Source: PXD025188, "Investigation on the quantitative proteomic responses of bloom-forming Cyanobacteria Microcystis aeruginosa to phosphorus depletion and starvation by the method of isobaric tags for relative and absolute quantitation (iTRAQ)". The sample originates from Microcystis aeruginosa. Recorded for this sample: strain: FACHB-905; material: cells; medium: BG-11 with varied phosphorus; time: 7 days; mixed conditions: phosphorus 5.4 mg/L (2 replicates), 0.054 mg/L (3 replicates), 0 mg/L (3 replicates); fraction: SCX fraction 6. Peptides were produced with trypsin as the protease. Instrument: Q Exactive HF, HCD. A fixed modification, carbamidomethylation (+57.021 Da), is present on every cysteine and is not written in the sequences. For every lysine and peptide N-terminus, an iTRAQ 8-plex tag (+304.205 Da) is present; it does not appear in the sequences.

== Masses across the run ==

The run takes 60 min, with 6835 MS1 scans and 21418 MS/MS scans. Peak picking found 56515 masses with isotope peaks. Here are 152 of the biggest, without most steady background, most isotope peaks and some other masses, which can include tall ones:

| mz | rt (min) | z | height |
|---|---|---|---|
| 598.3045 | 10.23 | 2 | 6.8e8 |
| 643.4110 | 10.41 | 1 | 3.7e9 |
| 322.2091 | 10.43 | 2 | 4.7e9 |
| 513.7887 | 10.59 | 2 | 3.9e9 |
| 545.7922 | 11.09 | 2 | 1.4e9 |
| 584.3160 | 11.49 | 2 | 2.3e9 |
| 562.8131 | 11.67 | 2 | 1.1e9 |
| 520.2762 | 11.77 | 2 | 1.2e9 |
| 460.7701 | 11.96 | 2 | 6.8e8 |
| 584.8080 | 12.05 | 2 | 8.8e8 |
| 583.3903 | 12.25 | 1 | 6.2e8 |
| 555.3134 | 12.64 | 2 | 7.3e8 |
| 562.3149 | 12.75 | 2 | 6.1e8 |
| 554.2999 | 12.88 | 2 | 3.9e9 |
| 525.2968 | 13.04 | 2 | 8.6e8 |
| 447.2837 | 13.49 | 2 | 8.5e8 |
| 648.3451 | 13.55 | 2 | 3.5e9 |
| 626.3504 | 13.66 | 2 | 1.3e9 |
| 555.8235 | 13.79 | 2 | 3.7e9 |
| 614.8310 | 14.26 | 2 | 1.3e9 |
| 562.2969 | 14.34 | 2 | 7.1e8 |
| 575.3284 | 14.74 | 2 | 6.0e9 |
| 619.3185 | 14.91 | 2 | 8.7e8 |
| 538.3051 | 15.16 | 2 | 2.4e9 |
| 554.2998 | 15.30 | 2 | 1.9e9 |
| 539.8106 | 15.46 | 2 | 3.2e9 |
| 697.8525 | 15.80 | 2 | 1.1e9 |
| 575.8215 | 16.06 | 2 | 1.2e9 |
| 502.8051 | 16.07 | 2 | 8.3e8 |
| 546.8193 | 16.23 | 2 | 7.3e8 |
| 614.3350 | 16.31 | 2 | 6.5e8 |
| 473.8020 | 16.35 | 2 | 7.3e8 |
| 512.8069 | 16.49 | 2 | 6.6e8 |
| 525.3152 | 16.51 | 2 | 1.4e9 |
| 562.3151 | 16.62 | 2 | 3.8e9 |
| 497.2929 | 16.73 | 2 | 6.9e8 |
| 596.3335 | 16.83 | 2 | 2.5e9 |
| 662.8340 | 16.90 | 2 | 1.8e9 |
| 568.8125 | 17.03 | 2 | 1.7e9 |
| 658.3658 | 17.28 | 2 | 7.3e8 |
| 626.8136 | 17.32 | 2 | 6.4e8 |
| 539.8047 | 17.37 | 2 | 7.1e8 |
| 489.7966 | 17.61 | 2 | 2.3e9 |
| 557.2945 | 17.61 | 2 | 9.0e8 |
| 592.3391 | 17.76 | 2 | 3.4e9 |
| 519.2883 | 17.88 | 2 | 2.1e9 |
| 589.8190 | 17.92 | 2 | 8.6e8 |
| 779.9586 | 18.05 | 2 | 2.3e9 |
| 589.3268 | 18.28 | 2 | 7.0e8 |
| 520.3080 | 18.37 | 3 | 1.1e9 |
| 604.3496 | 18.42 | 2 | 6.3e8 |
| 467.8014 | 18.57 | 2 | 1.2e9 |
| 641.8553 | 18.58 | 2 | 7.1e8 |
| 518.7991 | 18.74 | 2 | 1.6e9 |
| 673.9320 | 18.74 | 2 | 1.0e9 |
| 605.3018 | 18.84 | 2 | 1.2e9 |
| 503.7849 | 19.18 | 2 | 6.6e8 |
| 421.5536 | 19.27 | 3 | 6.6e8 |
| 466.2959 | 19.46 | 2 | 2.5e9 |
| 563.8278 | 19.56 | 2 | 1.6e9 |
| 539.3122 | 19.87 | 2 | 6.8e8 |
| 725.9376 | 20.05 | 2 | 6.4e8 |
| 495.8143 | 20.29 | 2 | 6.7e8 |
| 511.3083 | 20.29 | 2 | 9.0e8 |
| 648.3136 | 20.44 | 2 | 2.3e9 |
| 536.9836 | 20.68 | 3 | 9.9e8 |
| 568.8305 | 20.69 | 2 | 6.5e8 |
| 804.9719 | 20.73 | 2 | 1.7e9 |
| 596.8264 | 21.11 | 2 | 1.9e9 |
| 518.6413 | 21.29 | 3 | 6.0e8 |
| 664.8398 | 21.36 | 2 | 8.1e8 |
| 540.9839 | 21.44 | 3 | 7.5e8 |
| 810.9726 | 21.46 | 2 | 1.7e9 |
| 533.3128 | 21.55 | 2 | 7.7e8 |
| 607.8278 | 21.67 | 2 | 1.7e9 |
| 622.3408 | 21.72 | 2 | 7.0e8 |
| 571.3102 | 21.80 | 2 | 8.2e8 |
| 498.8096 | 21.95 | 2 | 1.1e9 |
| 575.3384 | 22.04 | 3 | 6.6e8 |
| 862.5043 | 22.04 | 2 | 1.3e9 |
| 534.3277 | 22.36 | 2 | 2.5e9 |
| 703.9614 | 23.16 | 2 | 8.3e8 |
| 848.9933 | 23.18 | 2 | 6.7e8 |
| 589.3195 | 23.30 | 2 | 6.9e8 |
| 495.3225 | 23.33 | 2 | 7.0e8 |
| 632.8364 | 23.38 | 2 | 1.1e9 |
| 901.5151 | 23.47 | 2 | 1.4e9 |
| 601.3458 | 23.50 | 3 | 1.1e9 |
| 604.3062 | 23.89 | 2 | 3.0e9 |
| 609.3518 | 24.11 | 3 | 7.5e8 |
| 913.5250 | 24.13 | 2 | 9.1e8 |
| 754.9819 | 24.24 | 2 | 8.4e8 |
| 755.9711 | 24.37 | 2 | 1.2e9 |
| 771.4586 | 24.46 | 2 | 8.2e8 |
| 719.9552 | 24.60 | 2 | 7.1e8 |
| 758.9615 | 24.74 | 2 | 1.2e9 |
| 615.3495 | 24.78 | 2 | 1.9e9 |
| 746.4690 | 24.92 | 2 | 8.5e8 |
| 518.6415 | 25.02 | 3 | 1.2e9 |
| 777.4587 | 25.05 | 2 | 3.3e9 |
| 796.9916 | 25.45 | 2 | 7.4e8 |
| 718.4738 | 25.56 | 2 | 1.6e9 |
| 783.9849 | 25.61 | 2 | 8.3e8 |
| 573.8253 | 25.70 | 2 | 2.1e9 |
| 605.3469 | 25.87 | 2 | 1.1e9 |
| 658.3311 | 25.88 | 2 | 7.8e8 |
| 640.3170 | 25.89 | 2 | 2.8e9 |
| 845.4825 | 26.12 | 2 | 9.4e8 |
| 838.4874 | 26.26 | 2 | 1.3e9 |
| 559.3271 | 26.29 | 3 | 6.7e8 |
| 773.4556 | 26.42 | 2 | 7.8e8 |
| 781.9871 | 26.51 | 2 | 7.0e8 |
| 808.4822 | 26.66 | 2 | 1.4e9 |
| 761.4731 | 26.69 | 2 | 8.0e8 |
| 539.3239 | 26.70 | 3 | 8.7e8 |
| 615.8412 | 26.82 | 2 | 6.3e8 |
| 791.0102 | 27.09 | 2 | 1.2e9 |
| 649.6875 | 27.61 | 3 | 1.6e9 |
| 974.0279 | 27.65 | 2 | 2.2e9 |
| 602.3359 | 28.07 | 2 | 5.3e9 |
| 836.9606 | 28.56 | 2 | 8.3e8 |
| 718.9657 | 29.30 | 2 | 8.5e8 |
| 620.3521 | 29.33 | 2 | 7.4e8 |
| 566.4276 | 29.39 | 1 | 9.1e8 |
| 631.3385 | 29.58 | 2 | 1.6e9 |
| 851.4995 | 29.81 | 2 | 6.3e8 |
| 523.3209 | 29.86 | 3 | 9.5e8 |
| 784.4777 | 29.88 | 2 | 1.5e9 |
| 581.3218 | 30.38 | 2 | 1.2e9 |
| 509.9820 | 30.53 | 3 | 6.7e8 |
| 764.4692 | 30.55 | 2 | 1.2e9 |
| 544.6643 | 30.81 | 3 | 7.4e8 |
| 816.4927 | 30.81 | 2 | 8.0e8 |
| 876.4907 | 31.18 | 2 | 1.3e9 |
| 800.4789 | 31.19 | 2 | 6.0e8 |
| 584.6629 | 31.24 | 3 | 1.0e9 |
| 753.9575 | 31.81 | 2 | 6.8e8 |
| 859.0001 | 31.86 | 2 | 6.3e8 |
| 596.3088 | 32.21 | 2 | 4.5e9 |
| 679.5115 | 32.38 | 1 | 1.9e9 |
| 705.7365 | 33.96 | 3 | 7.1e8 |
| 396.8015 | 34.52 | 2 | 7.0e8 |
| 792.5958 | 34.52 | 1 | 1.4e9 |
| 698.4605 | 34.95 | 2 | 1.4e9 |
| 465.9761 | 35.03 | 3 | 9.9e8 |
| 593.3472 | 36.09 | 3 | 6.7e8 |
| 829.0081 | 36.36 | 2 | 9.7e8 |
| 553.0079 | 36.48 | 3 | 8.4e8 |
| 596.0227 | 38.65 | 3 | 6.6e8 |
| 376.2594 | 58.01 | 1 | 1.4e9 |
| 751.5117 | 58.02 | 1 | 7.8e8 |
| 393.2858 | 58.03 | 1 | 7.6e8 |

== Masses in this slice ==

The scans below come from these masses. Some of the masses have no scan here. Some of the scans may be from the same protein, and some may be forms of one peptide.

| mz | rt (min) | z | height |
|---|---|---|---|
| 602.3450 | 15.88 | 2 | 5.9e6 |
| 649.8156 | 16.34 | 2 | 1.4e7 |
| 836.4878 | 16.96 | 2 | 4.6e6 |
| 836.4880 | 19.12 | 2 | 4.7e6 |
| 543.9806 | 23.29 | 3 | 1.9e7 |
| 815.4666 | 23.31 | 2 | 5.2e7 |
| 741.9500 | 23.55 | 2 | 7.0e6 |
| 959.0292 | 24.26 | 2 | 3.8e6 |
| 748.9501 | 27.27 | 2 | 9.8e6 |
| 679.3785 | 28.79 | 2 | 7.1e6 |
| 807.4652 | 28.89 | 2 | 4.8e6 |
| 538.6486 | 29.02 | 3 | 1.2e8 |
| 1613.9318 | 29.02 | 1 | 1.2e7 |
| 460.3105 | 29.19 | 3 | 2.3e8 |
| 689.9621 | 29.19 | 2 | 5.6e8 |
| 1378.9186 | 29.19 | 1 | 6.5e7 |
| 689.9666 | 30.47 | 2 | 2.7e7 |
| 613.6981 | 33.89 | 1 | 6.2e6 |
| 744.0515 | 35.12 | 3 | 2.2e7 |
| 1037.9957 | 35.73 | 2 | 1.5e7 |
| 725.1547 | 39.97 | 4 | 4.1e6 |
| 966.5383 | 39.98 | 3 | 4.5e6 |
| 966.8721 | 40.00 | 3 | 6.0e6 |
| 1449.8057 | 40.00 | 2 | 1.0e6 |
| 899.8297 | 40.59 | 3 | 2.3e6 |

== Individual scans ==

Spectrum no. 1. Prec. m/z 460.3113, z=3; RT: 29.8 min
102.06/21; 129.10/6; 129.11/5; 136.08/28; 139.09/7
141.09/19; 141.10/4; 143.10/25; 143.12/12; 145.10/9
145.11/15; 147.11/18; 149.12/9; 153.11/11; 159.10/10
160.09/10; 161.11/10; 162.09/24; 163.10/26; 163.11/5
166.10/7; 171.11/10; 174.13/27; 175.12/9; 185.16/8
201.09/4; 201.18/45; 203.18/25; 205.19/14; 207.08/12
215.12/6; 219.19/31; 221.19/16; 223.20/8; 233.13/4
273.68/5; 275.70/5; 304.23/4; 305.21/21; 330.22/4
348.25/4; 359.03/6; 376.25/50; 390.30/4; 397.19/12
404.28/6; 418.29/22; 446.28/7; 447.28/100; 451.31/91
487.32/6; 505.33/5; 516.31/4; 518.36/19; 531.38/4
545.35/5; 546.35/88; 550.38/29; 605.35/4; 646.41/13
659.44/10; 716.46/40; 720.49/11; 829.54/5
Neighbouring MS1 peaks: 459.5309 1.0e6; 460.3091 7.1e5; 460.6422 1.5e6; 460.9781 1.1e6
Peak labels: y1 +K (451.31), y2 +V (550.38), y2^2+ (275.70), y4 +GL (720.49), b1 +A (376.25), b2 +A (447.28), b3 +V (546.35), b4 +I (659.44), b5 +G (716.46), b6 +L (829.54), a1 (348.25), a3 (518.36), int(AV-CO) (143.12), int(AV) (171.11), cleaved tag (305.21)
Putative peptide: AAVIGLVK
Reliability: confident
From: PHA-specific acetoacetyl-CoA reductase (phaB, B0JWU0)

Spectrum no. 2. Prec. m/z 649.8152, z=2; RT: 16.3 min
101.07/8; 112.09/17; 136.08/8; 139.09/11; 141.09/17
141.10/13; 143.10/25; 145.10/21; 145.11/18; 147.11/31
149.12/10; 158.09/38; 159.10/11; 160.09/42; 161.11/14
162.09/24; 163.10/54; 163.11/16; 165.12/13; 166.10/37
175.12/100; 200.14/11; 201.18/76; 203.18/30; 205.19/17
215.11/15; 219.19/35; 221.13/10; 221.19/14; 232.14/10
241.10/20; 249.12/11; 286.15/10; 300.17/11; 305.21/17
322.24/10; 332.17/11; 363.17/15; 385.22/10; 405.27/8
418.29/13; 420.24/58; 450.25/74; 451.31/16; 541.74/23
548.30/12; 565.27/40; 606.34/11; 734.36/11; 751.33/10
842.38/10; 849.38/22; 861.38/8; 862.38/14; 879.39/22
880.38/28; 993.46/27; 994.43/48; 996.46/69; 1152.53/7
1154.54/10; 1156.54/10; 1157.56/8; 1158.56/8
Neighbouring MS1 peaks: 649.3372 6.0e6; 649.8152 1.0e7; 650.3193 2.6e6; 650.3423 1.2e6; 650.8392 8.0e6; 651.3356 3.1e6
Peak labels: y1 +R (175.12), y2 +G (232.14), y4 +FA (450.25), y5 +D (565.27), y7 +AD (751.33), y8 +Q (879.39), b1 +D (420.24), b2 +Q (548.30), b4 +AD (734.36), b5 +D (849.38), b6 +F (996.46), y1-NH3 (158.09), y2-NH3 (215.11), y3-NH3 (286.15), y8-H2O (861.38), y8-NH3 (862.38), imm. Q (101.07), imm. R-NH3 (112.09), cleaved tag (305.21)
Putative peptide: DQADDFAGR
Reliability: confident
From: histidine kinase (MAE_41270, B0JR80)

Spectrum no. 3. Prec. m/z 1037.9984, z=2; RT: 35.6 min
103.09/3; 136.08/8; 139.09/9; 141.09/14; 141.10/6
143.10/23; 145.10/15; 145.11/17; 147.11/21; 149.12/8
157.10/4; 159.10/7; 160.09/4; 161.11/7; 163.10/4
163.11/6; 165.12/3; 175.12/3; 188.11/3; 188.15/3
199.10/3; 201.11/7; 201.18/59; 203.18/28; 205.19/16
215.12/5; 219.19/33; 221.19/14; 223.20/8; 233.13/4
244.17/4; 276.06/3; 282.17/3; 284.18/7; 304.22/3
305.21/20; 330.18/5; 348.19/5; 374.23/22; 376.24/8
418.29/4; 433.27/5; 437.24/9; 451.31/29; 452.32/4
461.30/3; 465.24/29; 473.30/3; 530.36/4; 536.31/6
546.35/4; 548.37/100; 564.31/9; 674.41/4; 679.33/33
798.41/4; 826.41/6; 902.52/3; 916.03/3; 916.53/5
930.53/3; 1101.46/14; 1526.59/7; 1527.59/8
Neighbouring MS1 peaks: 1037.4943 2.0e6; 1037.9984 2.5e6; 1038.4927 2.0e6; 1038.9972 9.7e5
Peak labels: y1 +K (451.31), y2 +P (548.37), b1 +C (465.24), b2 +V (564.31), b3 +D (679.33), b4 +F (826.41), b6 +CD (1101.46), y2-H2O (530.36), a1 (437.24), a2 (536.31), a4 (798.41), imm. Y (136.08), cleaved tag (305.21)
Putative peptide: CVDFCDYFDPK selected as M+1
Reliability: confident
From: NAD(P)H-quinone oxidoreductase subunit H (ndhH, B0JY10)

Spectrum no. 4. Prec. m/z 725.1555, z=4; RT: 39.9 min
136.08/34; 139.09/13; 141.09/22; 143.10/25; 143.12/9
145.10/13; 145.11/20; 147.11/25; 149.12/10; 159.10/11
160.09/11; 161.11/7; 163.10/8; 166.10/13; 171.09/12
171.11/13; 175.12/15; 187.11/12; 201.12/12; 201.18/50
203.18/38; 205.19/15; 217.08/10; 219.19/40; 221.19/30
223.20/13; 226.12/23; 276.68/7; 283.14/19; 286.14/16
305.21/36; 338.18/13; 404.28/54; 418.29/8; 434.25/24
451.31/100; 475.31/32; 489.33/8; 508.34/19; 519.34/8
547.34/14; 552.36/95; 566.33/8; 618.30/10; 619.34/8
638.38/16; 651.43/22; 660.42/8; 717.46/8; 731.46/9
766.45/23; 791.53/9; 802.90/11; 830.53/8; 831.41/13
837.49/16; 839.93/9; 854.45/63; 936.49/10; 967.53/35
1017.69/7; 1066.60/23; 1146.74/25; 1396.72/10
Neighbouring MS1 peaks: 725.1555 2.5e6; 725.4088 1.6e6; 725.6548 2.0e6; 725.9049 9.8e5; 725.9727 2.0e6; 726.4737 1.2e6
Peak labels: y1 +K (451.31), y2 +T (552.36), y2^2+ (276.68), y3 +V (651.43), y4 +D (766.45), y5 +A (837.49), b1 +V (404.28), b2 +A (475.31), b3 +Y (638.38), b5 +TD (854.45), b6 +L (967.53), b7 +V (1066.60), b10 +TDN (1396.72), int(GL-CO) (143.12), int(GL) (171.11), int(VT) (201.12), int(TD) (217.08), int(PQ) (226.12), int(PQG) (283.14), int(VAD) (286.14), imm. Y (136.08), cleaved tag (305.21)
Putative peptide: VAYTDLVTDNPQGLGIVADVTK
Reliability: confident
From: PHA-specific acetoacetyl-CoA reductase (phaB, B0JWU0)

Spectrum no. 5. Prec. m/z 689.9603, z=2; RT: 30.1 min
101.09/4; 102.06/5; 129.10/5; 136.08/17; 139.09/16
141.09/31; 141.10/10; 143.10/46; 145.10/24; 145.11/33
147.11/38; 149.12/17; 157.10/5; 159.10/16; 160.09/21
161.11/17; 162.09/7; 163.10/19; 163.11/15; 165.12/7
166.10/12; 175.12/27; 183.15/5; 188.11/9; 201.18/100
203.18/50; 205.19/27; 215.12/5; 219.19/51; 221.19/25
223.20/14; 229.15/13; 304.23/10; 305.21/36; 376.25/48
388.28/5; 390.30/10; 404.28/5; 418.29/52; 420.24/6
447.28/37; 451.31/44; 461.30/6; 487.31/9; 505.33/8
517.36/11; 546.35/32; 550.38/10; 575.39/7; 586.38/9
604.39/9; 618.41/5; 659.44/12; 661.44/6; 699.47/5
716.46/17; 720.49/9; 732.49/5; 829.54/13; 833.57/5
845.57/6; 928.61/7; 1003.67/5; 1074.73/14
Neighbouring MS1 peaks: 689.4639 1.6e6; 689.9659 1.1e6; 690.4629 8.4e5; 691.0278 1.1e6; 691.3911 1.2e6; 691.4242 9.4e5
The same neutral mass as scan 1, in a different charge state and at about the same time. Recurring here: that scan's b2, b3, b4, b5, b6, y1, y2 and y4.
Peak labels: y1 +K (451.31), y2 +V (550.38), y4 +GL (720.49), y5 +I (833.57), y7 +AV (1003.67), b1 +A (376.25), b2 +A (447.28), b3 +V (546.35), b4 +I (659.44), b5 +G (716.46), b6 +L (829.54), b7 +V (928.61), cleaved tag (305.21)
Putative peptide: AAVIGLVK
Reliability: confident
From: PHA-specific acetoacetyl-CoA reductase (phaB, B0JWU0)

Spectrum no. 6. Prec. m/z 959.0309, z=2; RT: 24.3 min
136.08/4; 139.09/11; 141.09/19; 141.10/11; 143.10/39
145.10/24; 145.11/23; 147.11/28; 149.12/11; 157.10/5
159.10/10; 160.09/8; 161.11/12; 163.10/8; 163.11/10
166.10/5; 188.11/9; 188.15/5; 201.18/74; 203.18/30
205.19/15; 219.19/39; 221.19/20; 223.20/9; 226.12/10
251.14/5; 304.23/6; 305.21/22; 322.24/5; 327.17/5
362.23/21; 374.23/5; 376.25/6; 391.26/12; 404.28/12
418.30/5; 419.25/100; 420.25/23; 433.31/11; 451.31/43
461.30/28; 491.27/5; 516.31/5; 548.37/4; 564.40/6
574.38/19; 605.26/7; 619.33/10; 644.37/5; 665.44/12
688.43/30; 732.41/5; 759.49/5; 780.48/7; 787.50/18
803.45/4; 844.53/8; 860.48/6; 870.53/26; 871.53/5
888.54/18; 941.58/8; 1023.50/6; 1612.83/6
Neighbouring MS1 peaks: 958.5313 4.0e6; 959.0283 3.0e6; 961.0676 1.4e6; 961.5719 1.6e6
Peak labels: y1 +K (451.31), y2 +I (564.40), y3 +T (665.44), y4 +D (780.48), b1 +N (419.25), b2 +P (516.31), b3 +Q (644.37), b6 +TYD (1023.50), y1-H2O (433.31), a1 (391.26), int(PQT) (327.17), int(PQTYD) (605.26), imm. Y (136.08)
Putative peptide: NPQTYDIDTIK selected as M+1
Reliability: confident
From: Molybdopterin binding oxidoreductase (MAE_22550, B0JG72)

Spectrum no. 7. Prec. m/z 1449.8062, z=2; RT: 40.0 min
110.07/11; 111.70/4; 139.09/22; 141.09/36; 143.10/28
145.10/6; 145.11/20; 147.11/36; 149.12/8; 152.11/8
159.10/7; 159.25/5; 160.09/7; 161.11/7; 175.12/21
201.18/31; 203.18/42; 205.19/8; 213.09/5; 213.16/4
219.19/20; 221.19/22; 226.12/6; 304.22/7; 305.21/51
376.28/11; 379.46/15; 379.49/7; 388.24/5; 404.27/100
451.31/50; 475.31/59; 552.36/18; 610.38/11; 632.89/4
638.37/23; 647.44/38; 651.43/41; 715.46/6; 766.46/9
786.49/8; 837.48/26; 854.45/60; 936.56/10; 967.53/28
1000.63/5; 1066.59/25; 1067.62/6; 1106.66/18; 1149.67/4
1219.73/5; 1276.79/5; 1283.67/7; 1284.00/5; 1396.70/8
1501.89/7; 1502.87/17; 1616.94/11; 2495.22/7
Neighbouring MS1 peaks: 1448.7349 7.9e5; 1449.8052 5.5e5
Peak labels: y1 +K (451.31), y2 +T (552.36), y3 +V (651.43), y4 +D (766.46), y5 +A (837.48), y6 +V (936.56), y8 +GI (1106.66), y9 +L (1219.73), y10 +G (1276.79), y12 +PQ (1501.89), b1 +V (404.27), b2 +A (475.31), b3 +Y (638.37), b5 +TD (854.45), b6 +L (967.53), b7 +V (1066.59), b10 +TDN (1396.70), a1 (376.28), a3 (610.38), int(LV) (213.16), int(PQ) (226.12), cleaved tag (305.21)
Putative peptide: VAYTDLVTDNPQGLGIVADVTK selected as M+1
Reliability: fairly confident
From: PHA-specific acetoacetyl-CoA reductase (phaB, B0JWU0)

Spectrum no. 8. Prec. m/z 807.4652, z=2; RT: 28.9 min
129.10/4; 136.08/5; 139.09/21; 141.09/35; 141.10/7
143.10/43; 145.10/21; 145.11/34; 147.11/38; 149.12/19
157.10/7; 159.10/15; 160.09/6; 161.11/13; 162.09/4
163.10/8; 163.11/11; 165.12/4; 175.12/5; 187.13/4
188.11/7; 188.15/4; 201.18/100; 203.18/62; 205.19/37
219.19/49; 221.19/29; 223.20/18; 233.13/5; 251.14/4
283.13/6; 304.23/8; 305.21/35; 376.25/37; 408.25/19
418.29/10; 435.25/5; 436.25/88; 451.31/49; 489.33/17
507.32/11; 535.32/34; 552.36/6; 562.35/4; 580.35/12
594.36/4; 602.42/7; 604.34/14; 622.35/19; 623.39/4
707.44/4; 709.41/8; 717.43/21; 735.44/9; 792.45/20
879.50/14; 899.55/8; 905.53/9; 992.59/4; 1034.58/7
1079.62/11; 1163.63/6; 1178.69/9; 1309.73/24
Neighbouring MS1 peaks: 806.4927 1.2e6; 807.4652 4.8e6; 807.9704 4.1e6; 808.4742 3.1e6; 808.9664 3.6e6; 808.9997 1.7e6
Peak labels: y1 +K (451.31), y2 +E (580.35), y3 +E (709.41), y5 +GL (879.50), y6 +L (992.59), y7 +S (1079.62), y8 +V (1178.69), b1 +M (436.25), b2 +V (535.32), b3 +S (622.35), b4 +L (735.44), b5 +G (792.45), b6 +L (905.53), b7 +E (1034.58), b8 +E (1163.63), y2-H2O (562.35), b3-H2O (604.34), b4-H2O (717.43), a1 (408.25), a2 (507.32), a3 (594.36), a4 (707.44), cleaved tag (305.21)
Putative peptide: MVSLGLEEK
Reliability: fairly confident
From: PHA-specific acetoacetyl-CoA reductase (phaB, B0JWU0)

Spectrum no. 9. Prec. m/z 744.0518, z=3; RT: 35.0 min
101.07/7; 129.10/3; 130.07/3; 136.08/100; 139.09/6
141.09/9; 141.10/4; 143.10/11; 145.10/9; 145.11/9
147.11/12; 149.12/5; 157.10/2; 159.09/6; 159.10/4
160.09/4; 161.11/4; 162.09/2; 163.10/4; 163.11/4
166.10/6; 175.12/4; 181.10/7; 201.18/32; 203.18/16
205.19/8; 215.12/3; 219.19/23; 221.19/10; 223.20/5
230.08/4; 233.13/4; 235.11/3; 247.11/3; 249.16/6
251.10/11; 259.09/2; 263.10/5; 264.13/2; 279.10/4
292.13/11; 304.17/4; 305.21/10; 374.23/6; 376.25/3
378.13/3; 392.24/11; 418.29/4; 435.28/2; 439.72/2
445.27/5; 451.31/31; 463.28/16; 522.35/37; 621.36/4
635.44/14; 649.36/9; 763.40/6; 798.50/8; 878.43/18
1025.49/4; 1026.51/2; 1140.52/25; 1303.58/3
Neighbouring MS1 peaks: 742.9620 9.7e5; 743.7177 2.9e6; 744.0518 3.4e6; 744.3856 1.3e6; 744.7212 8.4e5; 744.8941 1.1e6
Peak labels: y1 +K (451.31), y2 +A (522.35), y3 +I (635.44), y4 +Y (798.50), b1 +S (392.24), b2 +A (463.28), b3 +W (649.36), b4 +N (763.40), b5 +D (878.43), b6 +F (1025.49), b7 +D (1140.52), b8 +Y (1303.58), b2-H2O (445.27), a2 (435.28), a3 (621.36), int(ND) (230.08), int(DF-CO) (235.11), int(DY-CO) (251.10), int(DF) (263.10), int(YQ-CO) (264.13), int(DY) (279.10), int(YQ) (292.13), int(DFD) (378.13), imm. Q (101.07), imm. Y (136.08), imm. W (159.09), cleaved tag (305.21)
Putative peptide: SAWNDFDYQYIAK selected as M+1
Reliability: confident
From: NAD(P)H-quinone oxidoreductase subunit H (ndhH, B0JY10)

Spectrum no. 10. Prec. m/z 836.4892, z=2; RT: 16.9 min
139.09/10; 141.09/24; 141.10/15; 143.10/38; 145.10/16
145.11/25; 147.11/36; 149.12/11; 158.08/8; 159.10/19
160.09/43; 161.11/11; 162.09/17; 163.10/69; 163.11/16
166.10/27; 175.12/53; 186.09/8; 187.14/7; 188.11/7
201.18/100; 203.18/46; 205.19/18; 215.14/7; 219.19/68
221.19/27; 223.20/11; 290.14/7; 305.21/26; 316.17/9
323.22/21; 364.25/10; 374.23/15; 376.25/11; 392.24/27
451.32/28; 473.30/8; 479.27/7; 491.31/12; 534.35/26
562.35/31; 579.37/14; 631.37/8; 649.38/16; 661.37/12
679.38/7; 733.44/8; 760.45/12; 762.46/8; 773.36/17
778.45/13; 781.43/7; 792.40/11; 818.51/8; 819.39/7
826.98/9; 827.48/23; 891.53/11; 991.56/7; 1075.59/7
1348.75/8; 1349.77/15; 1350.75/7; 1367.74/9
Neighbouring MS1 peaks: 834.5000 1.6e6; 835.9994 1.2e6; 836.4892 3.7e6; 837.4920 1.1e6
Peak labels: y1 +K (451.32), y2 +Q (579.37), y4 +SD (781.43), b1 +S (392.24), b2 +S (479.27), b4 +VT (679.38), b5 +V (778.45), b6 +I (891.53), y2-NH3 (562.35), b4-H2O (661.37), b5-H2O (760.45), b8-H2O (1075.59), a1 (364.25), p-H2O^2+ (827.48), cleaved tag (305.21)
Putative peptide: SSVTVISDQK
Reliability: confident
From: Thioredoxin (trxA, B0JHU8)

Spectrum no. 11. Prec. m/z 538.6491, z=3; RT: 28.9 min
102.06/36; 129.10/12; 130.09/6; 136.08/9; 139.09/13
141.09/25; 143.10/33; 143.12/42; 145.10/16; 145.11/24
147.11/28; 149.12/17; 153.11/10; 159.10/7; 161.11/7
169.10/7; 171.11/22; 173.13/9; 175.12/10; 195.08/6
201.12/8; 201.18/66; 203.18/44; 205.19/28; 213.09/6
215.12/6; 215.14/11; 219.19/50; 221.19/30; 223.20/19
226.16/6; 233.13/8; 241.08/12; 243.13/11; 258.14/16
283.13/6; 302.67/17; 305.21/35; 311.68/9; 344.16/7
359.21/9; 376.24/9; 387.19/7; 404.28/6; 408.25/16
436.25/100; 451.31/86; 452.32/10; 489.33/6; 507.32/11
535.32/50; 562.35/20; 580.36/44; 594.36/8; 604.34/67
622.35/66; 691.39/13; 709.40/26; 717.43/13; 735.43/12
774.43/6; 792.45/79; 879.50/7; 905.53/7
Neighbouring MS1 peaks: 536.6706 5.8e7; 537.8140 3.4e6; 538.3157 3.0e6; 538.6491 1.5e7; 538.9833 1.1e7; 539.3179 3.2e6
The same neutral mass as scan 8, at another charge and at about the same time. The peaks in common include that scan's b3, b4, b5, b6, y1, y2, y3 and y5.
Peak labels: y1 +K (451.31), y1^2+ (226.16), y2 +E (580.36), y3 +E (709.40), y5 +GL (879.50), b1 +M (436.25), b2 +V (535.32), b3 +S (622.35), b4 +L (735.43), b5 +G (792.45), b6 +L (905.53), y2-H2O (562.35), y3-H2O (691.39), b3-H2O (604.34), b5-H2O (774.43), a1 (408.25), a2 (507.32), a3 (594.36), int(LG-CO) (143.12), int(LG) (171.11), int(SL-CO) (173.13), int(SL) (201.12), int(LE-CO) (215.14), int(LE) (243.13), int(SLG) (258.14), imm. E (102.06), cleaved tag (305.21)
Putative peptide: MVSLGLEEK
Reliability: confident
From: PHA-specific acetoacetyl-CoA reductase (phaB, B0JWU0)

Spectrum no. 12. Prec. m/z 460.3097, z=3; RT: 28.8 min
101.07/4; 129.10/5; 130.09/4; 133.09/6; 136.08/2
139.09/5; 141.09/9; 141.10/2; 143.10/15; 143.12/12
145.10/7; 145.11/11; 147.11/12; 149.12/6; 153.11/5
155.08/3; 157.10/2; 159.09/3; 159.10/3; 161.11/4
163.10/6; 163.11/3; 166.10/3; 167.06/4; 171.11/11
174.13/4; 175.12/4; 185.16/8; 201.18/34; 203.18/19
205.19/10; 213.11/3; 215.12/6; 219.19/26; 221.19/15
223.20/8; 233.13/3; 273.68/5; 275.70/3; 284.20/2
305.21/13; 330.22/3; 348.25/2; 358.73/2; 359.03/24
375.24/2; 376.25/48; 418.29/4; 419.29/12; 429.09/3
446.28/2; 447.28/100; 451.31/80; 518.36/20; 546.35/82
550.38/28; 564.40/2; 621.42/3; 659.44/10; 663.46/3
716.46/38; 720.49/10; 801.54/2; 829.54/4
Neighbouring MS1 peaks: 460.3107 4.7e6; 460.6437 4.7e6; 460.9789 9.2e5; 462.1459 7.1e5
Same neutral mass as scan 5, at another charge. The peaks in common include scan 5's b2, b3, b4, b5, b6, y1, y2 and y4.
Peak labels: y1 +K (451.31), y2 +V (550.38), y2^2+ (275.70), y3 +L (663.46), y4 +G (720.49), b1 +A (376.25), b2 +A (447.28), b3 +V (546.35), b4 +I (659.44), b5 +G (716.46), b6 +L (829.54), a1 (348.25), a2 (419.29), a3 (518.36), int(AV-CO) (143.12), int(AV) (171.11), int(AVI) (284.20), cleaved tag (305.21)
Putative peptide: AAVIGLVK
Reliability: confident
From: PHA-specific acetoacetyl-CoA reductase (phaB, B0JWU0)

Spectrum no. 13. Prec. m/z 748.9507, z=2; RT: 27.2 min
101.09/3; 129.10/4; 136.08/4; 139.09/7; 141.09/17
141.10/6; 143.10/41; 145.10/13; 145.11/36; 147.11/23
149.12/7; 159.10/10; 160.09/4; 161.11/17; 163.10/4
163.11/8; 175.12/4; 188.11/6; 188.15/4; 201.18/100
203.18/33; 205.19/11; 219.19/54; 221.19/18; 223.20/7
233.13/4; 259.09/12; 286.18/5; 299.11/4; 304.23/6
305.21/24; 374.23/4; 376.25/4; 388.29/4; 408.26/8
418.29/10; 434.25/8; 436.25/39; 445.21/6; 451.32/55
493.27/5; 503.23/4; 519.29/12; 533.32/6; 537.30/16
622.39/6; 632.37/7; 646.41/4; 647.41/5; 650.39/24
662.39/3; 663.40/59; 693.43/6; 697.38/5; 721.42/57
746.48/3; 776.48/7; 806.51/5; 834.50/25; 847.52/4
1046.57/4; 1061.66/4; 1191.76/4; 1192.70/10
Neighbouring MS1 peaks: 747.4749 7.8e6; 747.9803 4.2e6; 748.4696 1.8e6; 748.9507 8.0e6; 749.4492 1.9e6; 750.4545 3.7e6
Peak labels: y1 +K (451.32), y3 +PD (663.40), y4 +I (776.48), y5 +A (847.52), b1 +M (436.25), b2 +T (537.30), b3 +L (650.39), b4 +A (721.42), b5 +I (834.50), b2-H2O (519.29), b3-H2O (632.37), a1 (408.26), a3 (622.39), a4 (693.43), a5 (806.51), int(TLA) (286.18), cleaved tag (305.21)
Putative peptide: MTLAIPDK
Reliability: confident
From: PHA-specific acetoacetyl-CoA reductase (phaB, B0JWU0)

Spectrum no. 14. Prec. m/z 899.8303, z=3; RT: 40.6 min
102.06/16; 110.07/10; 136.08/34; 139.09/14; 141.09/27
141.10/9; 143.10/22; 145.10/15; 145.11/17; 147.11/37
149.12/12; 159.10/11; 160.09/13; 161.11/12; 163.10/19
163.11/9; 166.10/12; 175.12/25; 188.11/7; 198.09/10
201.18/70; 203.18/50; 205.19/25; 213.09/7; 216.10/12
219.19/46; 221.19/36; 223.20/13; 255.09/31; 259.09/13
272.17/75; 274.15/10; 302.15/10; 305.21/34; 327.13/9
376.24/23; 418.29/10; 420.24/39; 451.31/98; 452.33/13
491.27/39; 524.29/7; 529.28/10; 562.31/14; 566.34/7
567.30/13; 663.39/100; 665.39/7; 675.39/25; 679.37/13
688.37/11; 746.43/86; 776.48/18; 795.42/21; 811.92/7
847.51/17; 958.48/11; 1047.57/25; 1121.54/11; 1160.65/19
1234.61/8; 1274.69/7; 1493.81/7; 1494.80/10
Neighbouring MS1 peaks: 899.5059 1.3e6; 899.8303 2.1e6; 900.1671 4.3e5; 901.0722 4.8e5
Peak labels: y1 +K (451.31), y2 +D (566.34), y3 +P (663.39), y4 +I (776.48), y5 +A (847.51), b1 +A (376.24), b2 +N[Deamidated] (491.27), b3 +A (562.31), b4 +I (675.39), b5 +A (746.43), b8 +PGF (1047.57), b9 +I (1160.65), b10 +N (1274.69), int(PGF) (302.15), int(PGFIN) (529.28), imm. E (102.06), cleaved tag (305.21)
Putative peptide: AN[Deamidated]AIAPGFINTEMTLAIPDK selected as M+1
Reliability: fairly confident
From: PHA-specific acetoacetyl-CoA reductase (phaB, B0JWU0)

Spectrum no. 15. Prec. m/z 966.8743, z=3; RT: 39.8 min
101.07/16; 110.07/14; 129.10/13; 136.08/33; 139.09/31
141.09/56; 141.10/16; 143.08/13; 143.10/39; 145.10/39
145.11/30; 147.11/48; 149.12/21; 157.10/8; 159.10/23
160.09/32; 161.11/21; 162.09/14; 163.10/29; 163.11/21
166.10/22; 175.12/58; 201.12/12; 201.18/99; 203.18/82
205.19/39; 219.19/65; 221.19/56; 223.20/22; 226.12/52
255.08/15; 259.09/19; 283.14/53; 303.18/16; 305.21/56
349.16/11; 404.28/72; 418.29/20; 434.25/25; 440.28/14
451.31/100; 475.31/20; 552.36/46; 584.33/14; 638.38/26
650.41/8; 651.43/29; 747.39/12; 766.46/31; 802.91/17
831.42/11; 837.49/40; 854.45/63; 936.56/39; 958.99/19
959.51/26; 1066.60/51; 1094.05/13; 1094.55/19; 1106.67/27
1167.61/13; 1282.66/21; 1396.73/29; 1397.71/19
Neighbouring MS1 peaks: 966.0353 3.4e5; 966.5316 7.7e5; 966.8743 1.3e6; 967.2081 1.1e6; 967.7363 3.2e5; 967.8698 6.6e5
Peak labels: y1 +K (451.31), y2 +T (552.36), y3 +V (651.43), y4 +D (766.46), y5 +A (837.49), y6 +V (936.56), y8 +GI (1106.67), b1 +V (404.28), b2 +A (475.31), b3 +Y (638.38), b5 +TD (854.45), b7 +LV (1066.60), b9 +TD (1282.66), b10 +N (1396.73), int(PQG) (283.14), imm. Q (101.07), imm. Y (136.08)
Putative peptide: VAYTDLVTDNPQGLGIVADVTK selected as M+1
Reliability: confident
From: PHA-specific acetoacetyl-CoA reductase (phaB, B0JWU0)

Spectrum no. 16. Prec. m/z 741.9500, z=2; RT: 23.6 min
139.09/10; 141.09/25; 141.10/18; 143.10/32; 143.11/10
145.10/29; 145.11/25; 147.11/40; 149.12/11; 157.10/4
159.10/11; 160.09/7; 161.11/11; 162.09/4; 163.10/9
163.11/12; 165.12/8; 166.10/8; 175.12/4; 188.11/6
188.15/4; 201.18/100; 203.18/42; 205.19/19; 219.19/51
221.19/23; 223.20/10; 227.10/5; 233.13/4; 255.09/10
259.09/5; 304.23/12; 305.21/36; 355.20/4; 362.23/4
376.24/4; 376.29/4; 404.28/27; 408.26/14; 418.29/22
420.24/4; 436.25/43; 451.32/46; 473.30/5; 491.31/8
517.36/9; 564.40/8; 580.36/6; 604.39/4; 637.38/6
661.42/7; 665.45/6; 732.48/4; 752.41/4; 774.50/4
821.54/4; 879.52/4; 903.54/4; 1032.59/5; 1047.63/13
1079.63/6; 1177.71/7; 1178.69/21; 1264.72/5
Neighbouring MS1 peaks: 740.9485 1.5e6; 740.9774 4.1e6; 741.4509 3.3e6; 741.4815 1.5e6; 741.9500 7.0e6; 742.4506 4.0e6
Compared with scan 8, this peptide measures about 131.03 Da lighter. Shared peaks include that scan's y1, y2, y5 and y7. Moved by the same mass: scan 8's b2 to 404.28 (b1 here), b3 to 491.31 (b2 here), b4 to 604.39 (b3 here), b5 to 661.42 (b4 here), b6 to 774.50 (b5 here).
Peak labels: y1 +K (451.32), y2 +E (580.36), y5 +GLE (879.52), y7 +SL (1079.63), b1 +V (404.28), b2 +S (491.31), b3 +L (604.39), b4 +G (661.42), b5 +L (774.50), b6 +E (903.54), b7 +E (1032.59), b2-H2O (473.30), a1 (376.29), cleaved tag (305.21)
Putative peptide: VSLGLEEK
Reliability: fairly confident
From: PHA-specific acetoacetyl-CoA reductase (phaB, B0JWU0)

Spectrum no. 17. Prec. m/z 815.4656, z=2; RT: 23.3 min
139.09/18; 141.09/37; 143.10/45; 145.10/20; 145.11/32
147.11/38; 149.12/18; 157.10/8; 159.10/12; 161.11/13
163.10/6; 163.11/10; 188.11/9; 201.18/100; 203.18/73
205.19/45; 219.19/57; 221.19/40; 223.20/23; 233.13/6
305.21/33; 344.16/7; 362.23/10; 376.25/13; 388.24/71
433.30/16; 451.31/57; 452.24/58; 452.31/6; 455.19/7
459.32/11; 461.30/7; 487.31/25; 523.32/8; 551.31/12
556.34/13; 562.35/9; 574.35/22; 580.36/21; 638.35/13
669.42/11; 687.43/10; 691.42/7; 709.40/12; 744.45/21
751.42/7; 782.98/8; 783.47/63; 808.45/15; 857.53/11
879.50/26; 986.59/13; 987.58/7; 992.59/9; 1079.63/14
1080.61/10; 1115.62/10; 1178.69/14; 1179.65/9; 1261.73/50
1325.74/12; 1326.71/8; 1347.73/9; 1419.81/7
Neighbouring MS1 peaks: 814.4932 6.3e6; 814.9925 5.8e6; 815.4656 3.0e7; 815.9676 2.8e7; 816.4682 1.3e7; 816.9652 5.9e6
Relative to scan 11, the neutral mass is about 15.99 Da heavier. Recurring here: scan 11's y1, y2, y3 and y5. Moved by the same mass: scan 11's b1 to 452.24, b2 to 551.31, b3 to 638.35, b4 to 751.42, b5 to 808.45.
Peak labels: y1 +K (451.31), y2 +E (580.36), y3 +E (709.40), y5 +GL (879.50), y6 +L (992.59), y7 +S (1079.63), y8 +V (1178.69), b1 +M[Oxidation] (452.24), b2 +V (551.31), b3 +S (638.35), b4 +L (751.42), b5 +G (808.45), y1-H2O (433.30), y2-H2O (562.35), b2-CH4SO (487.31), b3-CH4SO (574.35), b4-CH4SO (687.43), b5-CH4SO (744.45), b6-CH4SO (857.53), b8-CH4SO (1115.62), a2 (523.32), p-CH4SO^2+ (783.47)
Putative peptide: M[Oxidation]VSLGLEEK
Reliability: confident
From: PHA-specific acetoacetyl-CoA reductase (phaB, B0JWU0)

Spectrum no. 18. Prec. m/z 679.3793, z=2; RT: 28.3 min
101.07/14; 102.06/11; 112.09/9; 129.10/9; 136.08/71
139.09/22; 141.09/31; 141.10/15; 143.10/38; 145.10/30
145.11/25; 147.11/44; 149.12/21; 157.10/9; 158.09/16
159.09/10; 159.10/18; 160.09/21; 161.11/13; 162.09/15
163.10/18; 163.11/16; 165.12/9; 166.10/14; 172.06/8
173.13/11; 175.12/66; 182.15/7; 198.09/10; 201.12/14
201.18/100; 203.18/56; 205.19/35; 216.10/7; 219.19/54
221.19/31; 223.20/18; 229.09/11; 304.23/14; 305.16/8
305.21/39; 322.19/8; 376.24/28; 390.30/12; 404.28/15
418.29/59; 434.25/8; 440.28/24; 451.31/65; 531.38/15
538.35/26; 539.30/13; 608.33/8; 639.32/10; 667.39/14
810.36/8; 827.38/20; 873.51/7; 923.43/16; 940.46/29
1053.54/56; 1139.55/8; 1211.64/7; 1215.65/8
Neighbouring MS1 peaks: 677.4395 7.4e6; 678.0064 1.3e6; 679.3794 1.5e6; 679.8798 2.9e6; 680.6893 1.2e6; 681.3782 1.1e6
Peak labels: y1 +R (175.12), y2 +F (322.19), y6 (827.38), y7 +I (940.46), b1 +L (418.29), b2 +I (531.38), b5 +NNN (873.51), y1-NH3 (158.09), y2-NH3 (305.16), y7-NH3 (923.43), a1 (390.30), imm. R-NH3 (112.09), imm. Y (136.08)
Putative peptide: LINNNYFR
Reliability: confident
From: NAD(P)H-quinone oxidoreductase subunit H (ndhH, B0JY10)

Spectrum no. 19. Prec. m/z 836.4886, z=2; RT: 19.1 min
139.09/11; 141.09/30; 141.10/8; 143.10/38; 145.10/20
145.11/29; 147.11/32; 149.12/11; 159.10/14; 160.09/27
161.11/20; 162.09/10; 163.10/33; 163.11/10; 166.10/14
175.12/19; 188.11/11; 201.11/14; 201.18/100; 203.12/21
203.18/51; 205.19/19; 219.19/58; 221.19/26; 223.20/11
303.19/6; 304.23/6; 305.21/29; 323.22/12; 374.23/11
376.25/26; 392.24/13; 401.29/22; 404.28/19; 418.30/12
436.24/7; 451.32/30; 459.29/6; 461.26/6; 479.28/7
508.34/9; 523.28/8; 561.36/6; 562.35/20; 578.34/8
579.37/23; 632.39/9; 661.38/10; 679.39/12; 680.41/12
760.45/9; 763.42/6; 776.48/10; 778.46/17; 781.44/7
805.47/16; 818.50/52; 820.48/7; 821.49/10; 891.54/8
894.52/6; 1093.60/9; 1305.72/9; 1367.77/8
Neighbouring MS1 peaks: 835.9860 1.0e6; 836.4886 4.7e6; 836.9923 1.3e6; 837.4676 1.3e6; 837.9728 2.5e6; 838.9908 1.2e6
Same precursor as scan 10, but 2 min later. The peaks in common include that scan's b1, b2, b4, b5, b6, y1, y2 and y4.
Peak labels: y1 +K (451.32), y2 +Q (579.37), y4 +SD (781.44), y5 +I (894.52), b1 +S (392.24), b2 +S (479.28), b3 +V (578.34), b4 +T (679.39), b5 +V (778.46), b6 +I (891.54), b8 +SD (1093.60), y2-H2O (561.36), y2-NH3 (562.35), y4-H2O (763.42), b2-H2O (461.26), b4-H2O (661.38), b5-H2O (760.45), cleaved tag (305.21)
Putative peptide: SSVTVISDQK
Reliability: confident
From: Thioredoxin (trxA, B0JHU8)

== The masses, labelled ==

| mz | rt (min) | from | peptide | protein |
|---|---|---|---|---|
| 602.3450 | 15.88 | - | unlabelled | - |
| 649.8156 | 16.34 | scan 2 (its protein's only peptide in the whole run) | DQADDFAGR | histidine kinase (B0JR80) (rests on one peptide) |
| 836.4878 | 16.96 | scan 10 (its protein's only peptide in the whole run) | SSVTVISDQK | trxA (rests on one peptide) |
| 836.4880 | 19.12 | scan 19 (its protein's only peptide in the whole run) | SSVTVISDQK | trxA (rests on one peptide) |
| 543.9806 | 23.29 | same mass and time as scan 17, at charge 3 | M[Oxidation]VSLGLEEK | phaB |
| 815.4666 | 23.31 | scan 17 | M[Oxidation]VSLGLEEK | phaB |
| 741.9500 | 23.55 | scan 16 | VSLGLEEK | phaB |
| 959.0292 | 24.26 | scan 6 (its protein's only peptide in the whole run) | NPQTYDIDTIK selected as M+1 | Molybdopterin binding oxidoreductase (B0JG72) (rests on one peptide) |
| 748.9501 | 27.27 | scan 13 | MTLAIPDK | phaB |
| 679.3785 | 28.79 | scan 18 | LINNNYFR | ndhH |
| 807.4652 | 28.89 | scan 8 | MVSLGLEEK | phaB |
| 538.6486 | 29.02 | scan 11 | MVSLGLEEK | phaB |
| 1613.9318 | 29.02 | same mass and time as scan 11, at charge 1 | MVSLGLEEK | phaB |
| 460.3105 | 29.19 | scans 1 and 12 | AAVIGLVK | phaB |
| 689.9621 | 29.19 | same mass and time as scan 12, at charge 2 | AAVIGLVK | phaB |
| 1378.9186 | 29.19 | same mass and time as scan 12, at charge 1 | AAVIGLVK | phaB |
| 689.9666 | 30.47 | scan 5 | AAVIGLVK | phaB |
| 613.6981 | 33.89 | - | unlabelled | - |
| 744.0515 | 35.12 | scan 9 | SAWNDFDYQYIAK selected as M+1 | ndhH |
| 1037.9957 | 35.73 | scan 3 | CVDFCDYFDPK selected as M+1 | ndhH |
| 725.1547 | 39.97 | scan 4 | VAYTDLVTDNPQGLGIVADVTK | phaB |
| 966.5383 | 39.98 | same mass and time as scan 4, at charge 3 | VAYTDLVTDNPQGLGIVADVTK | phaB |
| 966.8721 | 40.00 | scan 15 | VAYTDLVTDNPQGLGIVADVTK selected as M+1 | phaB |
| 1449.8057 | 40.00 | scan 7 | VAYTDLVTDNPQGLGIVADVTK selected as M+1 | phaB |
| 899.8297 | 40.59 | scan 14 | AN[Deamidated]AIAPGFINTEMTLAIPDK selected as M+1 | phaB |

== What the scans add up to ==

- Scans 1, 4, 5, 7, 8, 11, 12, 13, 14, 15, 16 and 17: 6 peptides of PHA-specific acetoacetyl-CoA reductase (phaB, B0JWU0). These scans cover residues 1-9, 35-56, 150-157 and 170-189 of its 238 residues.
- Scans 3, 9 and 18: 3 peptides of NAD(P)H-quinone oxidoreductase subunit H (ndhH, B0JY10). These scans cover residues 153-160, 176-186 and 302-314 of its 394 residues.